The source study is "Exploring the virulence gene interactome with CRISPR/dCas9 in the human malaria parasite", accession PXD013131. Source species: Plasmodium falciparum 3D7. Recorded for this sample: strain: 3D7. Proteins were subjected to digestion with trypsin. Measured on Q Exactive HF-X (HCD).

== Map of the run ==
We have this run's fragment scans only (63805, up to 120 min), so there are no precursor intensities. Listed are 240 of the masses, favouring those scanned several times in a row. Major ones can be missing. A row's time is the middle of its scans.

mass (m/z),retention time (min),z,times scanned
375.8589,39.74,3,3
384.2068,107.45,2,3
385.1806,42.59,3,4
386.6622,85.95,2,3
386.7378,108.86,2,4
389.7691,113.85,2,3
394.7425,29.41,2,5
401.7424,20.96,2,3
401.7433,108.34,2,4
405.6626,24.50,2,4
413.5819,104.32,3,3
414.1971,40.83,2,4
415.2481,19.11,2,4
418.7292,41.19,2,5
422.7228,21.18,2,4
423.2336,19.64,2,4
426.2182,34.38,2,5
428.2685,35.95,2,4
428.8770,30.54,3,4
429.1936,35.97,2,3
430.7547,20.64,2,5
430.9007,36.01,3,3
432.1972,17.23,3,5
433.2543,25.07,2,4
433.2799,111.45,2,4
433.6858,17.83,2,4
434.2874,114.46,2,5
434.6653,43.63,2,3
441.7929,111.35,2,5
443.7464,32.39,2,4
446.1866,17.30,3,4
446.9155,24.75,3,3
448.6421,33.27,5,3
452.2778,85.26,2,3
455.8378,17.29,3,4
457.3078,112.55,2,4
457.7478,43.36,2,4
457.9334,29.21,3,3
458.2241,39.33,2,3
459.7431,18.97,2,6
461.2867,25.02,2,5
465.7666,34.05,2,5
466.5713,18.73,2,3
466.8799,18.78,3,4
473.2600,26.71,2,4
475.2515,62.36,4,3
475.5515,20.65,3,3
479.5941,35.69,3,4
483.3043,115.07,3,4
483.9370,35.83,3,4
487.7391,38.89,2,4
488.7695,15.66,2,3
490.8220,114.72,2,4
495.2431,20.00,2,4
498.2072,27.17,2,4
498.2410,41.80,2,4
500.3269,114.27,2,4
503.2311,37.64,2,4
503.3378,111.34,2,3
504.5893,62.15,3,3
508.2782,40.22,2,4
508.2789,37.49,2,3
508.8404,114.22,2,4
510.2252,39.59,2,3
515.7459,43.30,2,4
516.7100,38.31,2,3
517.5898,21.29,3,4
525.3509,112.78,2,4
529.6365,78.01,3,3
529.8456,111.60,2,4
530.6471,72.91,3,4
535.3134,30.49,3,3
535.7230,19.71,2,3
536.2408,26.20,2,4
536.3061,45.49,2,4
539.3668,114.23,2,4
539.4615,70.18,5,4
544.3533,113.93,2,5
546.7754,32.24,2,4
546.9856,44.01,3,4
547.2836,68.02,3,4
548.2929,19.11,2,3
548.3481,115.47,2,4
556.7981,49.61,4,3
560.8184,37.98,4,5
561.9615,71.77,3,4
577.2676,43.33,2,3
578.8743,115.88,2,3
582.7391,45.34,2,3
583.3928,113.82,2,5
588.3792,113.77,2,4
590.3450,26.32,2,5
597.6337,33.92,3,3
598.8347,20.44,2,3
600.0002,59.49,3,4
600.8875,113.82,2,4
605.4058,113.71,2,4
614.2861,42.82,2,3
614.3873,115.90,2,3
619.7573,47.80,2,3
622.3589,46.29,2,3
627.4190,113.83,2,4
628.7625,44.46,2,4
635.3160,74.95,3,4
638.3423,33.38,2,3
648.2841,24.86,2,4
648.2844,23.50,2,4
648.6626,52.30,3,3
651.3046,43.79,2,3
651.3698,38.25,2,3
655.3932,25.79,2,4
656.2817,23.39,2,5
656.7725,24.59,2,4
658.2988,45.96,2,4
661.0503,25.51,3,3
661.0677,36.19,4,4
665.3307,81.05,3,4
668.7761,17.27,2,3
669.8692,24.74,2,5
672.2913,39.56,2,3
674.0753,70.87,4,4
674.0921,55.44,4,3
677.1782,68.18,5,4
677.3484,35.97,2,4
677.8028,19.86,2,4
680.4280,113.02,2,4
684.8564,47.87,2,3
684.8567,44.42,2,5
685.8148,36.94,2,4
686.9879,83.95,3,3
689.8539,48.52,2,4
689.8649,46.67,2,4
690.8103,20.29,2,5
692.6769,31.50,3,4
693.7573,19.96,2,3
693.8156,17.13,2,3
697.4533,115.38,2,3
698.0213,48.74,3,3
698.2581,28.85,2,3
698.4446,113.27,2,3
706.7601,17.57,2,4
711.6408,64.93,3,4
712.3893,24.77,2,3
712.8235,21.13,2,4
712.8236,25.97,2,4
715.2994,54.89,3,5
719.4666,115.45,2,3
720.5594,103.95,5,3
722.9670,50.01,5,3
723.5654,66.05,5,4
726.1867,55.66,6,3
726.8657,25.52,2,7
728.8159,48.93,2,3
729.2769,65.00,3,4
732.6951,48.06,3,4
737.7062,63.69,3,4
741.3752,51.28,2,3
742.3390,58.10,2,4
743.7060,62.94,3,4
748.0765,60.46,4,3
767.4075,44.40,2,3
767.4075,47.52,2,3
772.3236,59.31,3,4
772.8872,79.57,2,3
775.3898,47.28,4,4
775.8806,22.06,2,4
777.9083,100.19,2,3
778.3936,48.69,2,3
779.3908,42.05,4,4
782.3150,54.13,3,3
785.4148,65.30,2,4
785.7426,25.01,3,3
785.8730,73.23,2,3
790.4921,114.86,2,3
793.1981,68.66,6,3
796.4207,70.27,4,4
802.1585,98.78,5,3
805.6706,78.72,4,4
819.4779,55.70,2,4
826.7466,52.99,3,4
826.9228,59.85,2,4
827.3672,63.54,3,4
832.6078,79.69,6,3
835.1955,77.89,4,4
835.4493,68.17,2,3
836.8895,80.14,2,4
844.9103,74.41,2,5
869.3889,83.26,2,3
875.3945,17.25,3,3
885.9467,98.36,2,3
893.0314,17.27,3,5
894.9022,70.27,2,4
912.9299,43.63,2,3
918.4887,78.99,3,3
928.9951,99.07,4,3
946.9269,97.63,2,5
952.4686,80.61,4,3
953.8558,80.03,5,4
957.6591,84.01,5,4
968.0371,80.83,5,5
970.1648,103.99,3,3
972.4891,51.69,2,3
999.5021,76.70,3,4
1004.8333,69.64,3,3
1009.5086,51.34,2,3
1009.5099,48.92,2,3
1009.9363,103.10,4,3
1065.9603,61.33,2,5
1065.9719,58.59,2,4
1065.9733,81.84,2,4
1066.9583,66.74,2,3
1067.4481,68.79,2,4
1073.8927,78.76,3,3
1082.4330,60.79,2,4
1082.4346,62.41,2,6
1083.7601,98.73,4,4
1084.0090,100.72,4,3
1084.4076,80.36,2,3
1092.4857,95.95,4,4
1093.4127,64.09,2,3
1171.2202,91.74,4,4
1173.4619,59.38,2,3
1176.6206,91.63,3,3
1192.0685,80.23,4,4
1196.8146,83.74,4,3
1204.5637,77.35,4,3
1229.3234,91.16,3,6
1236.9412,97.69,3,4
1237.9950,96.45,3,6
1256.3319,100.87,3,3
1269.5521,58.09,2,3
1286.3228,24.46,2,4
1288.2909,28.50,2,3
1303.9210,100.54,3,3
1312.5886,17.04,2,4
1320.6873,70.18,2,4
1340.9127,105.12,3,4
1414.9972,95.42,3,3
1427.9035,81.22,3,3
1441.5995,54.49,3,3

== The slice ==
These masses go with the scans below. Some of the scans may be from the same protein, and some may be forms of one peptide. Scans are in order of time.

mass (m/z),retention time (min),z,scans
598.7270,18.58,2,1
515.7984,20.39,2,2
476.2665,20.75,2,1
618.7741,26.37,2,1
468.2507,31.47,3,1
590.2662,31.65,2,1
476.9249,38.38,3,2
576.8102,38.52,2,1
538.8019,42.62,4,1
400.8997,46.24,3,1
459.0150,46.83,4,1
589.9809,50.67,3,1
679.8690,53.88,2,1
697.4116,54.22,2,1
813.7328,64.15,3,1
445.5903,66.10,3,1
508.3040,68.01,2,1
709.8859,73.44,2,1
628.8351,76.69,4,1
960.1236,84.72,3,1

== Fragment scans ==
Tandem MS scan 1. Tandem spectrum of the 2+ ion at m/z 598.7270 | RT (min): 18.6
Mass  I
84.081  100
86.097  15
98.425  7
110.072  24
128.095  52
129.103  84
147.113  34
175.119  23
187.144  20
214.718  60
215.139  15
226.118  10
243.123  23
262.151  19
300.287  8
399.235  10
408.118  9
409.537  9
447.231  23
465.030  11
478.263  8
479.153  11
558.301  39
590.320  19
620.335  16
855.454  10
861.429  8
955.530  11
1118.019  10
Potential peptides: no peptide assigned

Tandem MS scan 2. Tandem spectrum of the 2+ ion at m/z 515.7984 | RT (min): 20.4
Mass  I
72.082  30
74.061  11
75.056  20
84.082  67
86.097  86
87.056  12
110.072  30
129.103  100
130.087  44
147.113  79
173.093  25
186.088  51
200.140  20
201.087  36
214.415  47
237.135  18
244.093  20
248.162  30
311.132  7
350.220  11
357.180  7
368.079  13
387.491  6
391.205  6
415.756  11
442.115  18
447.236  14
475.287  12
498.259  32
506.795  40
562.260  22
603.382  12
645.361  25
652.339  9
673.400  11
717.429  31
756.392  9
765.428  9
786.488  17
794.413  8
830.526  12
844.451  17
Potential peptides: {"EALNKNITK": "firm, 99%"}
Ions assigned: 147.113 y1 +K, 248.162 y2 +T, 475.287 y4 +NI, 603.382 y5 +K, 717.429 y6 +N, 830.526 y7 +L, 415.756 y7++, 201.087 b2 +EA, 129.103 y1-H2O, 130.087 y1-NH3, 652.339 b6-H2O, 765.428 b7-H2O, 173.093 a2, 506.795 precursor-H2O++, 74.061 T immonium, 84.082 K-NH3 immonium, 86.097 L/I immonium, 87.056 N immonium

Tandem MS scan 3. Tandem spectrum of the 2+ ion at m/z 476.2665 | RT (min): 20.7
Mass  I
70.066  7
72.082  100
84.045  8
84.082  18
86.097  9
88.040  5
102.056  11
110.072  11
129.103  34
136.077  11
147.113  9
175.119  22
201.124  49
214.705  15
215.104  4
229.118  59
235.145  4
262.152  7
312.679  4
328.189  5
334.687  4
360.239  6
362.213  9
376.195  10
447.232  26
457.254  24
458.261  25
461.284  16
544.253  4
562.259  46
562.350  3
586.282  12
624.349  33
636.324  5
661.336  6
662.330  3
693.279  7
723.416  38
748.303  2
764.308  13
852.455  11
Potential peptides: {"VEVYTGKR": "firm, 99%"}
Ions assigned: 175.119 y1 +R, 360.239 y3 +GK, 461.284 y4 +T, 624.349 y5 +Y, 312.679 y5++, 723.416 y6 +V, 362.213 y6++, 852.455 y7 +E, 229.118 b2 +VE, 328.189 b3 +V, 201.124 a2, 72.082 V immonium, 84.045 E-H2O immonium, 84.082 K-NH3 immonium, 102.056 E immonium, 136.077 Y immonium

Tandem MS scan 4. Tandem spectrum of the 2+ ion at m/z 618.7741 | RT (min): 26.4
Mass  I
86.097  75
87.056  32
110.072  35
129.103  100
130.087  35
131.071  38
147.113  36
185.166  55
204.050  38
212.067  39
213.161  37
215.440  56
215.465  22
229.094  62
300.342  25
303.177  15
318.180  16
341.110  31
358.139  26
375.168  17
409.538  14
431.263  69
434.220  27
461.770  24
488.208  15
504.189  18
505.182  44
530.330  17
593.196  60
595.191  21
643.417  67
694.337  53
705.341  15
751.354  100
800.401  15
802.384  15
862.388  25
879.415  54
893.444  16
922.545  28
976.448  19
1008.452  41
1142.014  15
Potential peptides: {"NNEQGPYMQR": "firm, 99%"}
Ions assigned: 303.177 y2 +QR, 434.220 y3 +M, 694.337 y5 +PY, 751.354 y6 +G, 879.415 y7 +Q, 1008.452 y8 +E, 229.094 b2 +NN, 358.139 b3 +E, 862.388 y7-NH3, 212.067 b2-NH3, 341.110 b3-NH3, 87.056 a1

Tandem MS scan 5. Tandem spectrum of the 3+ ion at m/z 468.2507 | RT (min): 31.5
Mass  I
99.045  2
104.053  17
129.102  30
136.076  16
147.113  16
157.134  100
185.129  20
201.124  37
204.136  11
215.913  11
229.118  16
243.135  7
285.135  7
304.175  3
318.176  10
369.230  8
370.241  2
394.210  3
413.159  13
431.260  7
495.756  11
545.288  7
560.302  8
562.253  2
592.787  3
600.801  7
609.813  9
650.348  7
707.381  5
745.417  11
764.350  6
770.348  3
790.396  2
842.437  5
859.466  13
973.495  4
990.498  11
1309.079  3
Potential peptides: {"AIEVMNGKEINGK": "firm, 99%"}
Ions assigned: 147.113 y1 +K, 204.136 y2 +G, 318.176 y3 +N, 431.260 y4 +I, 560.302 y5 +E, 745.417 y7 +GK, 859.466 y8 +N, 990.498 y9 +M, 495.756 y9++, 545.288 y10++ +V, 609.813 y11++ +E, 185.129 b2 +AI, 129.102 y1-H2O, 842.437 y8-NH3, 973.495 y9-NH3, 600.801 y11-H2O++, 157.134 a2, 201.124 EV-CO internal, 229.118 EV internal, 243.135 IE internal, 104.053 M immonium

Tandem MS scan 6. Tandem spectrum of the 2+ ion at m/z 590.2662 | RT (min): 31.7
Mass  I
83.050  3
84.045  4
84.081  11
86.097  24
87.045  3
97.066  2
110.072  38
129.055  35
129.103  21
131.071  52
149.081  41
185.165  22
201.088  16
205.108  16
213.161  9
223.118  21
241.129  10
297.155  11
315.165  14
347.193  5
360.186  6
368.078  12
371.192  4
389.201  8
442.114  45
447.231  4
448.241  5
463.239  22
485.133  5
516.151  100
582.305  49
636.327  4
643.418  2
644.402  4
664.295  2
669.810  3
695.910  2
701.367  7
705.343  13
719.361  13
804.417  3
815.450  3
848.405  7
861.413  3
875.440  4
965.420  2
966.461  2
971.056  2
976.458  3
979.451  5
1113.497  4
Potential peptides: {"EAMEHPYFR": "firm, 98%"}
Ions assigned: 582.305 y4, 719.361 y5 +H, 360.186 y5++, 848.405 y6 +E, 979.451 y7 +M, 201.088 b2 +EA, 84.045 E-H2O immonium, 110.072 H immonium

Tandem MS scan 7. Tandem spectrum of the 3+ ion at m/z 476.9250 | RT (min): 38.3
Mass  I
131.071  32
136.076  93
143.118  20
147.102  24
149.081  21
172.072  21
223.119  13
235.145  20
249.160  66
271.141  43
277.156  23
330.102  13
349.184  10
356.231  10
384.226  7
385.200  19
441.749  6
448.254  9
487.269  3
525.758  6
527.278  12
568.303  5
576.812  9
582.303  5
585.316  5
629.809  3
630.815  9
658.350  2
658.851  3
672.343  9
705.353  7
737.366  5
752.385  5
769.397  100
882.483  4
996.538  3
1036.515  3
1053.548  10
Potential peptides: {"IYVGNLPSHVSSR": "firm, 99%"}
Ions assigned: 349.184 y3 +SSR, 448.254 y4 +V, 585.316 y5 +H, 672.343 y6 +S, 769.397 y7 +P, 385.200 y7++, 882.483 y8 +L, 441.749 y8++, 996.538 y9 +N, 1053.548 y10 +G, 527.278 y10++, 576.812 y11++ +V, 658.350 y12++ +Y, 277.156 b2 +IY, 1036.515 y10-NH3, 568.303 y11-NH3++, 249.160 a2, 172.072 GN internal, 271.141 VGN internal, 384.226 VGNL internal, 136.076 Y immonium, 658.851 y12++ 13C

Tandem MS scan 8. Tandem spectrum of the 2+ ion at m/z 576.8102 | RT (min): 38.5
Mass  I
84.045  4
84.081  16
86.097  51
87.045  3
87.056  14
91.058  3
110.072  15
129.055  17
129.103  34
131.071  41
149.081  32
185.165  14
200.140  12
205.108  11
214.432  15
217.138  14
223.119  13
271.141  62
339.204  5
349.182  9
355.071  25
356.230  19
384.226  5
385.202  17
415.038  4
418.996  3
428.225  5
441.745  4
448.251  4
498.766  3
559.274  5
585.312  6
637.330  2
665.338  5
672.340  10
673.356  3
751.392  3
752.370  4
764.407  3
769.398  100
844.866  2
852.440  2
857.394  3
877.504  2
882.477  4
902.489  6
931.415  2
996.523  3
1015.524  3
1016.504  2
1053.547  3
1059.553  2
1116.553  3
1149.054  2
Against scan 7, this peptide measures about 276.15 Da lighter. Recurring here: scan 7's y5, y6, y7, y7++, y8, y8++, y9 and y10.
Potential peptides: {"VGNLPSHVSSR": "firm, 99%"}
Ions assigned: 349.182 y3 +SSR, 448.251 y4 +V, 585.312 y5 +H, 672.340 y6 +S, 769.398 y7 +P, 385.202 y7++, 882.477 y8 +L, 441.745 y8++, 996.523 y9 +N, 498.766 y9++, 1053.547 y10 +G, 271.141 b3 +VGN, 384.226 b4 +L, 751.392 y7-H2O, 752.370 y7-NH3, 129.103 a2, 356.230 a4, 86.097 L/I immonium, 87.056 N immonium, 110.072 H immonium

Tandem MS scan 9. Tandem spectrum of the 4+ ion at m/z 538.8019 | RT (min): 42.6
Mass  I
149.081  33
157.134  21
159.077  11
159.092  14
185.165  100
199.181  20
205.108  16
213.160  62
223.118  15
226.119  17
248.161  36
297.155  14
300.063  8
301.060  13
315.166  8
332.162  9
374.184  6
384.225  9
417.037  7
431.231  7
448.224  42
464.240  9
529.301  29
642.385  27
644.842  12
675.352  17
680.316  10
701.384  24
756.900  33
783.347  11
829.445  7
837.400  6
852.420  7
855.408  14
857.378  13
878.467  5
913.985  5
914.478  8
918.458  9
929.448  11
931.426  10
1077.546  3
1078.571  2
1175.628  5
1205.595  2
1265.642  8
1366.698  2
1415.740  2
Potential peptides: {"IVLADKPPIQEENKITDTK": "firm, 99%"}
Ions assigned: 248.161 y2 +TK, 464.240 y4 +TD, 1077.546 y9, 1205.595 y10 +Q, 1415.740 y12 +PI, 756.900 y13++ +P, 878.467 y15++ +DK, 913.985 y16++ +A, 213.160 b2 +IV, 185.165 a2, 315.166 ADK internal

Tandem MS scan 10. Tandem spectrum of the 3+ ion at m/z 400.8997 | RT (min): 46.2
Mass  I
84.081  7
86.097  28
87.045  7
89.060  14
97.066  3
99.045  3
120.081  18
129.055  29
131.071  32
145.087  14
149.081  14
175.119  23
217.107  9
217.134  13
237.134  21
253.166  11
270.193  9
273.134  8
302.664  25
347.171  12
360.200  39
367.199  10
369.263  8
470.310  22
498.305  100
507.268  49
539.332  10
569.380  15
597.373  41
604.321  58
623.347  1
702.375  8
Potential peptides: {"LRVEVPFNAR": "firm, 99%"}
Ions assigned: 175.119 y1 +R, 360.200 y3 +NA, 507.268 y4 +F, 604.321 y5 +P, 302.664 y5++, 270.193 b2 +LR, 369.263 b3 +V, 498.305 b4 +E, 597.373 b5 +V, 253.166 b2-NH3, 470.310 a4, 569.380 a5, 86.097 L/I immonium, 120.081 F immonium

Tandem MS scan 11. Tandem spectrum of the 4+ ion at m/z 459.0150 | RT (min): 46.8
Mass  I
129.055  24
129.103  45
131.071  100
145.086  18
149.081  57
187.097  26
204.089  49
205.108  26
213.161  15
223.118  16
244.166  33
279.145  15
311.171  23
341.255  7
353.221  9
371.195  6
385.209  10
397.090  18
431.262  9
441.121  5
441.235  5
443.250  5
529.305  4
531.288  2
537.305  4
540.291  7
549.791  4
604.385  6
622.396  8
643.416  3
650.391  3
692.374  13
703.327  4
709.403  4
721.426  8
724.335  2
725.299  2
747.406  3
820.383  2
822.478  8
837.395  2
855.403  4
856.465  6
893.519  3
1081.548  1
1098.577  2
Potential peptides: {"LKVPPSINQFNHTLPK": "good, 90%"}
Ions assigned: 244.166 y2 +PK, 709.403 y6, 856.465 y7 +F, 1098.577 y9 +NQ, 549.791 y9++, 531.288 y14+++, 341.255 b3 +LKV, 622.396 b6 +PPS, 129.103 y1-H2O, 692.374 y6-NH3, 1081.548 y9-NH3, 604.385 b6-H2O

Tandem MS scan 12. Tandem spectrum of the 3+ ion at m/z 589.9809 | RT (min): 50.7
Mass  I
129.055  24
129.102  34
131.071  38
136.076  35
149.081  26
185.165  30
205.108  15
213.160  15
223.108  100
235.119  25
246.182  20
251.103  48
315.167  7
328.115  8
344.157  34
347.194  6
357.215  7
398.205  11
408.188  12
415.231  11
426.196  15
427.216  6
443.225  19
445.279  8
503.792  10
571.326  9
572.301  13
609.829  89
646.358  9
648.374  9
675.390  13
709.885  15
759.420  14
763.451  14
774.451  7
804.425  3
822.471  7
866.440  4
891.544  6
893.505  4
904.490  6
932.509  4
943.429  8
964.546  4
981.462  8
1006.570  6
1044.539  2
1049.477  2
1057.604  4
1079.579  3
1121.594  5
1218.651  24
Potential peptides: {"SYVSIPDDKFKEALR": "firm, 99%"}
Ions assigned: 763.451 y6, 891.544 y7 +K, 1006.570 y8 +D, 503.792 y8++, 1121.594 y9 +D, 1218.651 y10 +P, 609.829 y10++, 709.885 y12++ +SI, 759.420 y13++ +V, 251.103 b2 +SY, 223.108 a2, 328.115 PDD internal, 136.076 Y immonium

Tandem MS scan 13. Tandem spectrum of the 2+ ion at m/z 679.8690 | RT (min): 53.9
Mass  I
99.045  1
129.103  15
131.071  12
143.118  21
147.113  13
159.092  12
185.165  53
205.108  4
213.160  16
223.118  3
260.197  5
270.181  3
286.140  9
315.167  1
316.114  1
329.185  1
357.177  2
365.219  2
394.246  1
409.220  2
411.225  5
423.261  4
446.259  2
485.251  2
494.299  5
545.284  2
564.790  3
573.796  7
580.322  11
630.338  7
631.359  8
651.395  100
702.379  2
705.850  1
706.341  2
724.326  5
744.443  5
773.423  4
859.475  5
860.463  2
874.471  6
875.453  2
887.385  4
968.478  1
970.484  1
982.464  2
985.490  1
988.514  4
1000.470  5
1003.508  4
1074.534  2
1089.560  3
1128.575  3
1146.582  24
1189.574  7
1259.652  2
Potential peptides: {"VLGTEDLHAYLK": "firm, 99%"}
Ions assigned: 147.113 y1 +K, 260.197 y2 +L, 423.261 y3 +Y, 494.299 y4 +A, 631.359 y5 +H, 744.443 y6 +L, 859.475 y7 +D, 988.514 y8 +E, 1089.560 y9 +T, 545.284 y9++, 1146.582 y10 +G, 573.796 y10++, 630.338 y11++ +L, 213.160 b2 +VL, 270.181 b3 +G, 129.103 y1-H2O, 1128.575 y10-H2O, 564.790 y10-H2O++, 185.165 a2, 485.251 LHAY internal

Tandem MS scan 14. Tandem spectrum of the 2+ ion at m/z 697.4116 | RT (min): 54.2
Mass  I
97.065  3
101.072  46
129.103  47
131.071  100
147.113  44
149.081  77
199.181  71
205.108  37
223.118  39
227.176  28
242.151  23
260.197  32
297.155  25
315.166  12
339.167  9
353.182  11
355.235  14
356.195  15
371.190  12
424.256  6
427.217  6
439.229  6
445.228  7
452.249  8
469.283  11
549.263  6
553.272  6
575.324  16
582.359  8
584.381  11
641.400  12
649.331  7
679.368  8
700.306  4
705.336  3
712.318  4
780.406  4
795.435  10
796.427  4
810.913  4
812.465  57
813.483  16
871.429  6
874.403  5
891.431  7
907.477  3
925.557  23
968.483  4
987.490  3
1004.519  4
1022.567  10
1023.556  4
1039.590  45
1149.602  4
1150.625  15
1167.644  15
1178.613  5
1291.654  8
Potential peptides: {"ILQNLNGGPNIIK": "firm, 99%"}
Ions assigned: 147.113 y1 +K, 260.197 y2 +I, 584.381 y5 +PNI, 641.400 y6 +G, 812.465 y8 +NG, 925.557 y9 +L, 1039.590 y10 +N, 1167.644 y11 +Q, 227.176 b2 +IL, 355.235 b3 +Q, 469.283 b4 +N, 582.359 b5 +L, 129.103 y1-H2O, 795.435 y8-NH3, 1022.567 y10-NH3, 1150.625 y11-NH3, 452.249 b4-NH3, 1004.519 b10-NH3, 199.181 a2, 242.151 LQ internal, 356.195 LQN internal, 101.072 Q immonium

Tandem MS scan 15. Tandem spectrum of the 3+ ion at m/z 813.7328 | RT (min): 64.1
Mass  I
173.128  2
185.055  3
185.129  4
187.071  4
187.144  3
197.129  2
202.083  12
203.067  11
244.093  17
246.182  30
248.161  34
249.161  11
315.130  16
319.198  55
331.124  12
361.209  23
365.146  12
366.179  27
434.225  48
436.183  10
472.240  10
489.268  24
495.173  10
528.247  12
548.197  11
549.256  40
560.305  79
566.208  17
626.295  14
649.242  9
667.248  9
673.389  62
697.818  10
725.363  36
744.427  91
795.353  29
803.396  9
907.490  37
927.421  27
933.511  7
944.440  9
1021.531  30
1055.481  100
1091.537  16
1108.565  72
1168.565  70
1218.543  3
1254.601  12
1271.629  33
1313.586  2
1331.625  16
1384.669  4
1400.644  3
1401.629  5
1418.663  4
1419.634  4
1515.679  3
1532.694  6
Potential peptides: {"IDHPYVSDQLYSNYAIAQDVK": "firm, 99%"}
Ions assigned: 246.182 y2 +VK, 361.209 y3 +D, 489.268 y4 +Q, 560.305 y5 +A, 673.389 y6 +I, 744.427 y7 +A, 907.490 y8 +Y, 1021.531 y9 +N, 1108.565 y10 +S, 1271.629 y11 +Y, 366.179 b3 +IDH, 626.295 b5 +PY, 725.363 b6 +V, 927.421 b8 +SD, 1055.481 b9 +Q, 528.247 b9++, 1168.565 b10 +L, 1331.625 b11 +Y, 1418.663 b12 +S, 1532.694 b13 +N, 472.240 y4-NH3, 1091.537 y10-NH3, 1254.601 y11-NH3, 1400.644 b12-H2O, 1401.629 b12-NH3, 1515.679 b13-NH3, 185.055 SD-H2O internal, 185.129 AI internal, 202.083 SN internal, 203.067 SD internal, 244.093 DQ internal, 315.130 AQD internal, 331.124 SDQ internal, 365.146 YSN internal, 436.183 SNYA internal

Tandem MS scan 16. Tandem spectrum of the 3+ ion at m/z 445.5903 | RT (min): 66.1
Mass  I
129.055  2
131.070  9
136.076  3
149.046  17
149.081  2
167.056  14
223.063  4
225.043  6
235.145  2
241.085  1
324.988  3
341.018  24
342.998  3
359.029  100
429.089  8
Potential peptides: {"YVVDLEDIIKK": "tentative, 60%"}
Ions assigned: 235.145 a2, 136.076 Y immonium

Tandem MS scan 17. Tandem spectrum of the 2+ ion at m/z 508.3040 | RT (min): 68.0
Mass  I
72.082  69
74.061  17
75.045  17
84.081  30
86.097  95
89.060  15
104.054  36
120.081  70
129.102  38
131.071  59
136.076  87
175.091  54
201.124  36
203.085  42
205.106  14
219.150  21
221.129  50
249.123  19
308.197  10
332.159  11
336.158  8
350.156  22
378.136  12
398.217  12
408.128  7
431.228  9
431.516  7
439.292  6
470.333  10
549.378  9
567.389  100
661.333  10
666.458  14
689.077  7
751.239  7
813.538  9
Potential peptides: {"MAFVPPIIK": "firm, 99%"}
Ions assigned: 470.333 y4, 567.389 y5 +P, 666.458 y6 +V, 813.538 y7 +F, 203.085 b2 +MA, 350.156 b3 +F, 129.102 y1-H2O, 175.091 a2, 308.197 PPI internal, 72.082 V immonium, 84.081 K-NH3 immonium, 86.097 L/I immonium, 104.054 M immonium, 120.081 F immonium

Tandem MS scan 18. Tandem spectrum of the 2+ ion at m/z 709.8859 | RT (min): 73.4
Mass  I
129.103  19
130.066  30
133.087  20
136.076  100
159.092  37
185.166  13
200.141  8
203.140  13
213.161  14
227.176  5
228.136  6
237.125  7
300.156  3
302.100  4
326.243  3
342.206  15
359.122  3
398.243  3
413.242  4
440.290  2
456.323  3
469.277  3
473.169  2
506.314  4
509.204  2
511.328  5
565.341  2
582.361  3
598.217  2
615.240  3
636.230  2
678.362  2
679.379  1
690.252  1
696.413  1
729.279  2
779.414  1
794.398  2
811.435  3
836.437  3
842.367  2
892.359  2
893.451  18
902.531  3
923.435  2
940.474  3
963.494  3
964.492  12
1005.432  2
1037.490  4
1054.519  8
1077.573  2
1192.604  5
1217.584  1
Potential peptides: {"ILDLAGGTGDIAFR": "firm, 99%"}
Ions assigned: 506.314 y4, 678.362 y6 +GD, 779.414 y7 +T, 836.437 y8 +G, 893.451 y9 +G, 964.492 y10 +A, 1077.573 y11 +L, 1192.604 y12 +D, 227.176 b2 +IL, 342.206 b3 +D, 565.341 b6-H2O

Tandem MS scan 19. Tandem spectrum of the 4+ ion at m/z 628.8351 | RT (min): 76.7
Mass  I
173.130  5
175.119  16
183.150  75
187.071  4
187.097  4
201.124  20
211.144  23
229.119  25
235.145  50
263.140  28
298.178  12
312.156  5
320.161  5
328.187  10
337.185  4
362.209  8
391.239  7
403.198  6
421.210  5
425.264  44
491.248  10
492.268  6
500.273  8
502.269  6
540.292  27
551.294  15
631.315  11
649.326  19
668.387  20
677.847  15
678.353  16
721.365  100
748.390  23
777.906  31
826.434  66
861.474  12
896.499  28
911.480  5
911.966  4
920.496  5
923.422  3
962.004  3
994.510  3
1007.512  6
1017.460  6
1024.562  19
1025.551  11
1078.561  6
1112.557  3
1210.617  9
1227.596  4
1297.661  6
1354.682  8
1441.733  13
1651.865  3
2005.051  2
Potential peptides: {"YVVEVTGLPISGSWQDLKDHLR": "firm, 99%"}
Ions assigned: 175.119 y1 +R, 425.264 y3 +HL, 540.292 y4 +D, 668.387 y5 +K, 391.239 y6++ +L, 896.499 y7 +D, 1024.562 y8 +Q, 1297.661 y10 +SW, 1354.682 y11 +G, 677.847 y11++, 1441.733 y12 +S, 721.365 y12++, 777.906 y13++ +I, 1651.865 y14 +P, 826.434 y14++, 551.294 y14+++, 911.480 y16++ +GL, 962.004 y17++ +T, 263.140 b2 +YV, 362.209 b3 +V, 491.248 b4 +E, 748.390 b7 +VTG, 861.474 b8 +L, 2005.051 y18-NH3, 235.145 a2, 173.130 VT-CO internal, 183.150 LP-CO internal, 201.124 VT internal, 211.144 LP internal, 229.119 VE internal, 298.178 PIS internal, 328.187 VVE internal, 678.353 y11++ 13C

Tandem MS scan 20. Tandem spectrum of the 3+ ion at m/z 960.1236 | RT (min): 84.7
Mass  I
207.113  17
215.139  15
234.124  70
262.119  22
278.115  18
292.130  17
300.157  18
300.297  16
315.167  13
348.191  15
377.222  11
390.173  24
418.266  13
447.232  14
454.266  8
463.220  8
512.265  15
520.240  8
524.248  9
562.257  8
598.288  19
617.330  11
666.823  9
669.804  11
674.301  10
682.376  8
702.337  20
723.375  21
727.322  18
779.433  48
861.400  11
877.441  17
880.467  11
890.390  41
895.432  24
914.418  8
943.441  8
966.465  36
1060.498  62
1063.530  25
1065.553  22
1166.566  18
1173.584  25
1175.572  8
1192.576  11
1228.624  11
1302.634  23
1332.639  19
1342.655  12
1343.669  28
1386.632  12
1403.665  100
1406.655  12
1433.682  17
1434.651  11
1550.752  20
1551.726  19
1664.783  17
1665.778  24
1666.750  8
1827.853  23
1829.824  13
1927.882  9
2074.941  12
Potential peptides: {"NFQTNSIFVYNFPNEWMENDIKK": "good, 90%"}
Ions assigned: 877.441 y7, 1063.530 y8 +W, 1192.576 y9 +E, 1403.665 y11 +PN, 702.337 y11++, 1550.752 y12 +F, 1664.783 y13 +N, 1827.853 y14 +Y, 914.418 y14++, 262.119 b2 +NF, 390.173 b3 +Q, 1386.632 y11-NH3, 674.301 b6-H2O, 234.124 a2, 315.167 NSI internal, 348.191 SIF internal, 524.248 FVYN internal, 1665.778 y13 13C

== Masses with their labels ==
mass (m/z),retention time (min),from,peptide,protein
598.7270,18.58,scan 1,unassigned,-
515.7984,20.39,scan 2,EALNKNITK,60S ribosomal protein L7a (Q8ILL2)
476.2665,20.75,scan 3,VEVYTGKR,"RNA-binding protein, putative (C0H5J5)"
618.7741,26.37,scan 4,NNEQGPYMQR,"RNA-binding protein, putative (C0H5J5)"
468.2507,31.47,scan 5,AIEVMNGKEINGK,"RNA-binding protein, putative (C0H5J5)"
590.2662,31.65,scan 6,EAMEHPYFR,non-specific serine/threonine protein kinase (Q8IIR9)
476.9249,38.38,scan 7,IYVGNLPSHVSSR,Serine/arginine-rich splicing factor 1 (Q8I3T5)
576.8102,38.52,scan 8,VGNLPSHVSSR,Serine/arginine-rich splicing factor 1 (Q8I3T5)
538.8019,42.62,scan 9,IVLADKPPIQEENKITDTK,AP complex subunit beta (Q8I3I6)
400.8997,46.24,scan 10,LRVEVPFNAR,Serine/arginine-rich splicing factor 1 (Q8I3T5)
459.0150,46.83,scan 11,LKVPPSINQFNHTLPK,60S ribosomal protein L7a (Q8ILL2)
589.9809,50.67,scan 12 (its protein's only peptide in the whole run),SYVSIPDDKFKEALR,FP3 (rests on one peptide)
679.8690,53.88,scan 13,VLGTEDLHAYLK,non-specific serine/threonine protein kinase (Q8IIR9)
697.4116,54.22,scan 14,ILQNLNGGPNIIK,non-specific serine/threonine protein kinase (Q8IIR9)
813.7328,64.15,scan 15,IDHPYVSDQLYSNYAIAQDVK,VAPB
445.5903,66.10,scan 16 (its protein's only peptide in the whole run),YVVDLEDIIKK (uncertain),"Uncharacterized protein (A0A143ZYA5), if the peptide is right (rests on one peptide)"
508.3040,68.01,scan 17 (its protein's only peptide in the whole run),MAFVPPIIK,"Alpha/beta hydrolase fold domain containing protein, putative (Q8IIG3) (rests on one peptide)"
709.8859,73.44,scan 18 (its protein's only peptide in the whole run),ILDLAGGTGDIAFR,"2-methoxy-6-polyprenyl-1,4-benzoquinol methylase, mitochondrial (O96145) (rests on one peptide)"
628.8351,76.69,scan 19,YVVEVTGLPISGSWQDLKDHLR,Serine/arginine-rich splicing factor 1 (Q8I3T5)
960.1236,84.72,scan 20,NFQTNSIFVYNFPNEWMENDIKK,"RNA-binding protein, putative (C0H5J5)"

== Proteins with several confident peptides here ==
- Scans 2 and 11: 2 peptides of 60S ribosomal protein L7a (PF3D7_1424400, Q8ILL2). These scans cover residues 88-103 and 134-142 of its 283 residues.
- Scans 3, 4, 5 and 20: 4 peptides of RNA-binding protein, putative (PF3D7_1360900.1, C0H5J5). These scans cover residues 12-34, 68-80, 179-186 and 368-377 of its 389 residues.
- Scans 6, 13 and 14: 3 peptides of non-specific serine/threonine protein kinase (PF3D7_1108400, Q8IIR9). These scans cover residues 88-100, 252-263 and 321-329 of its 335 residues.
- Scans 7, 8, 10 and 19: 4 peptides of Serine/arginine-rich splicing factor 1 (PF3D7_0517300, Q8I3T5). These scans cover residues 10-22, 76-85 and 111-132 of its 298 residues.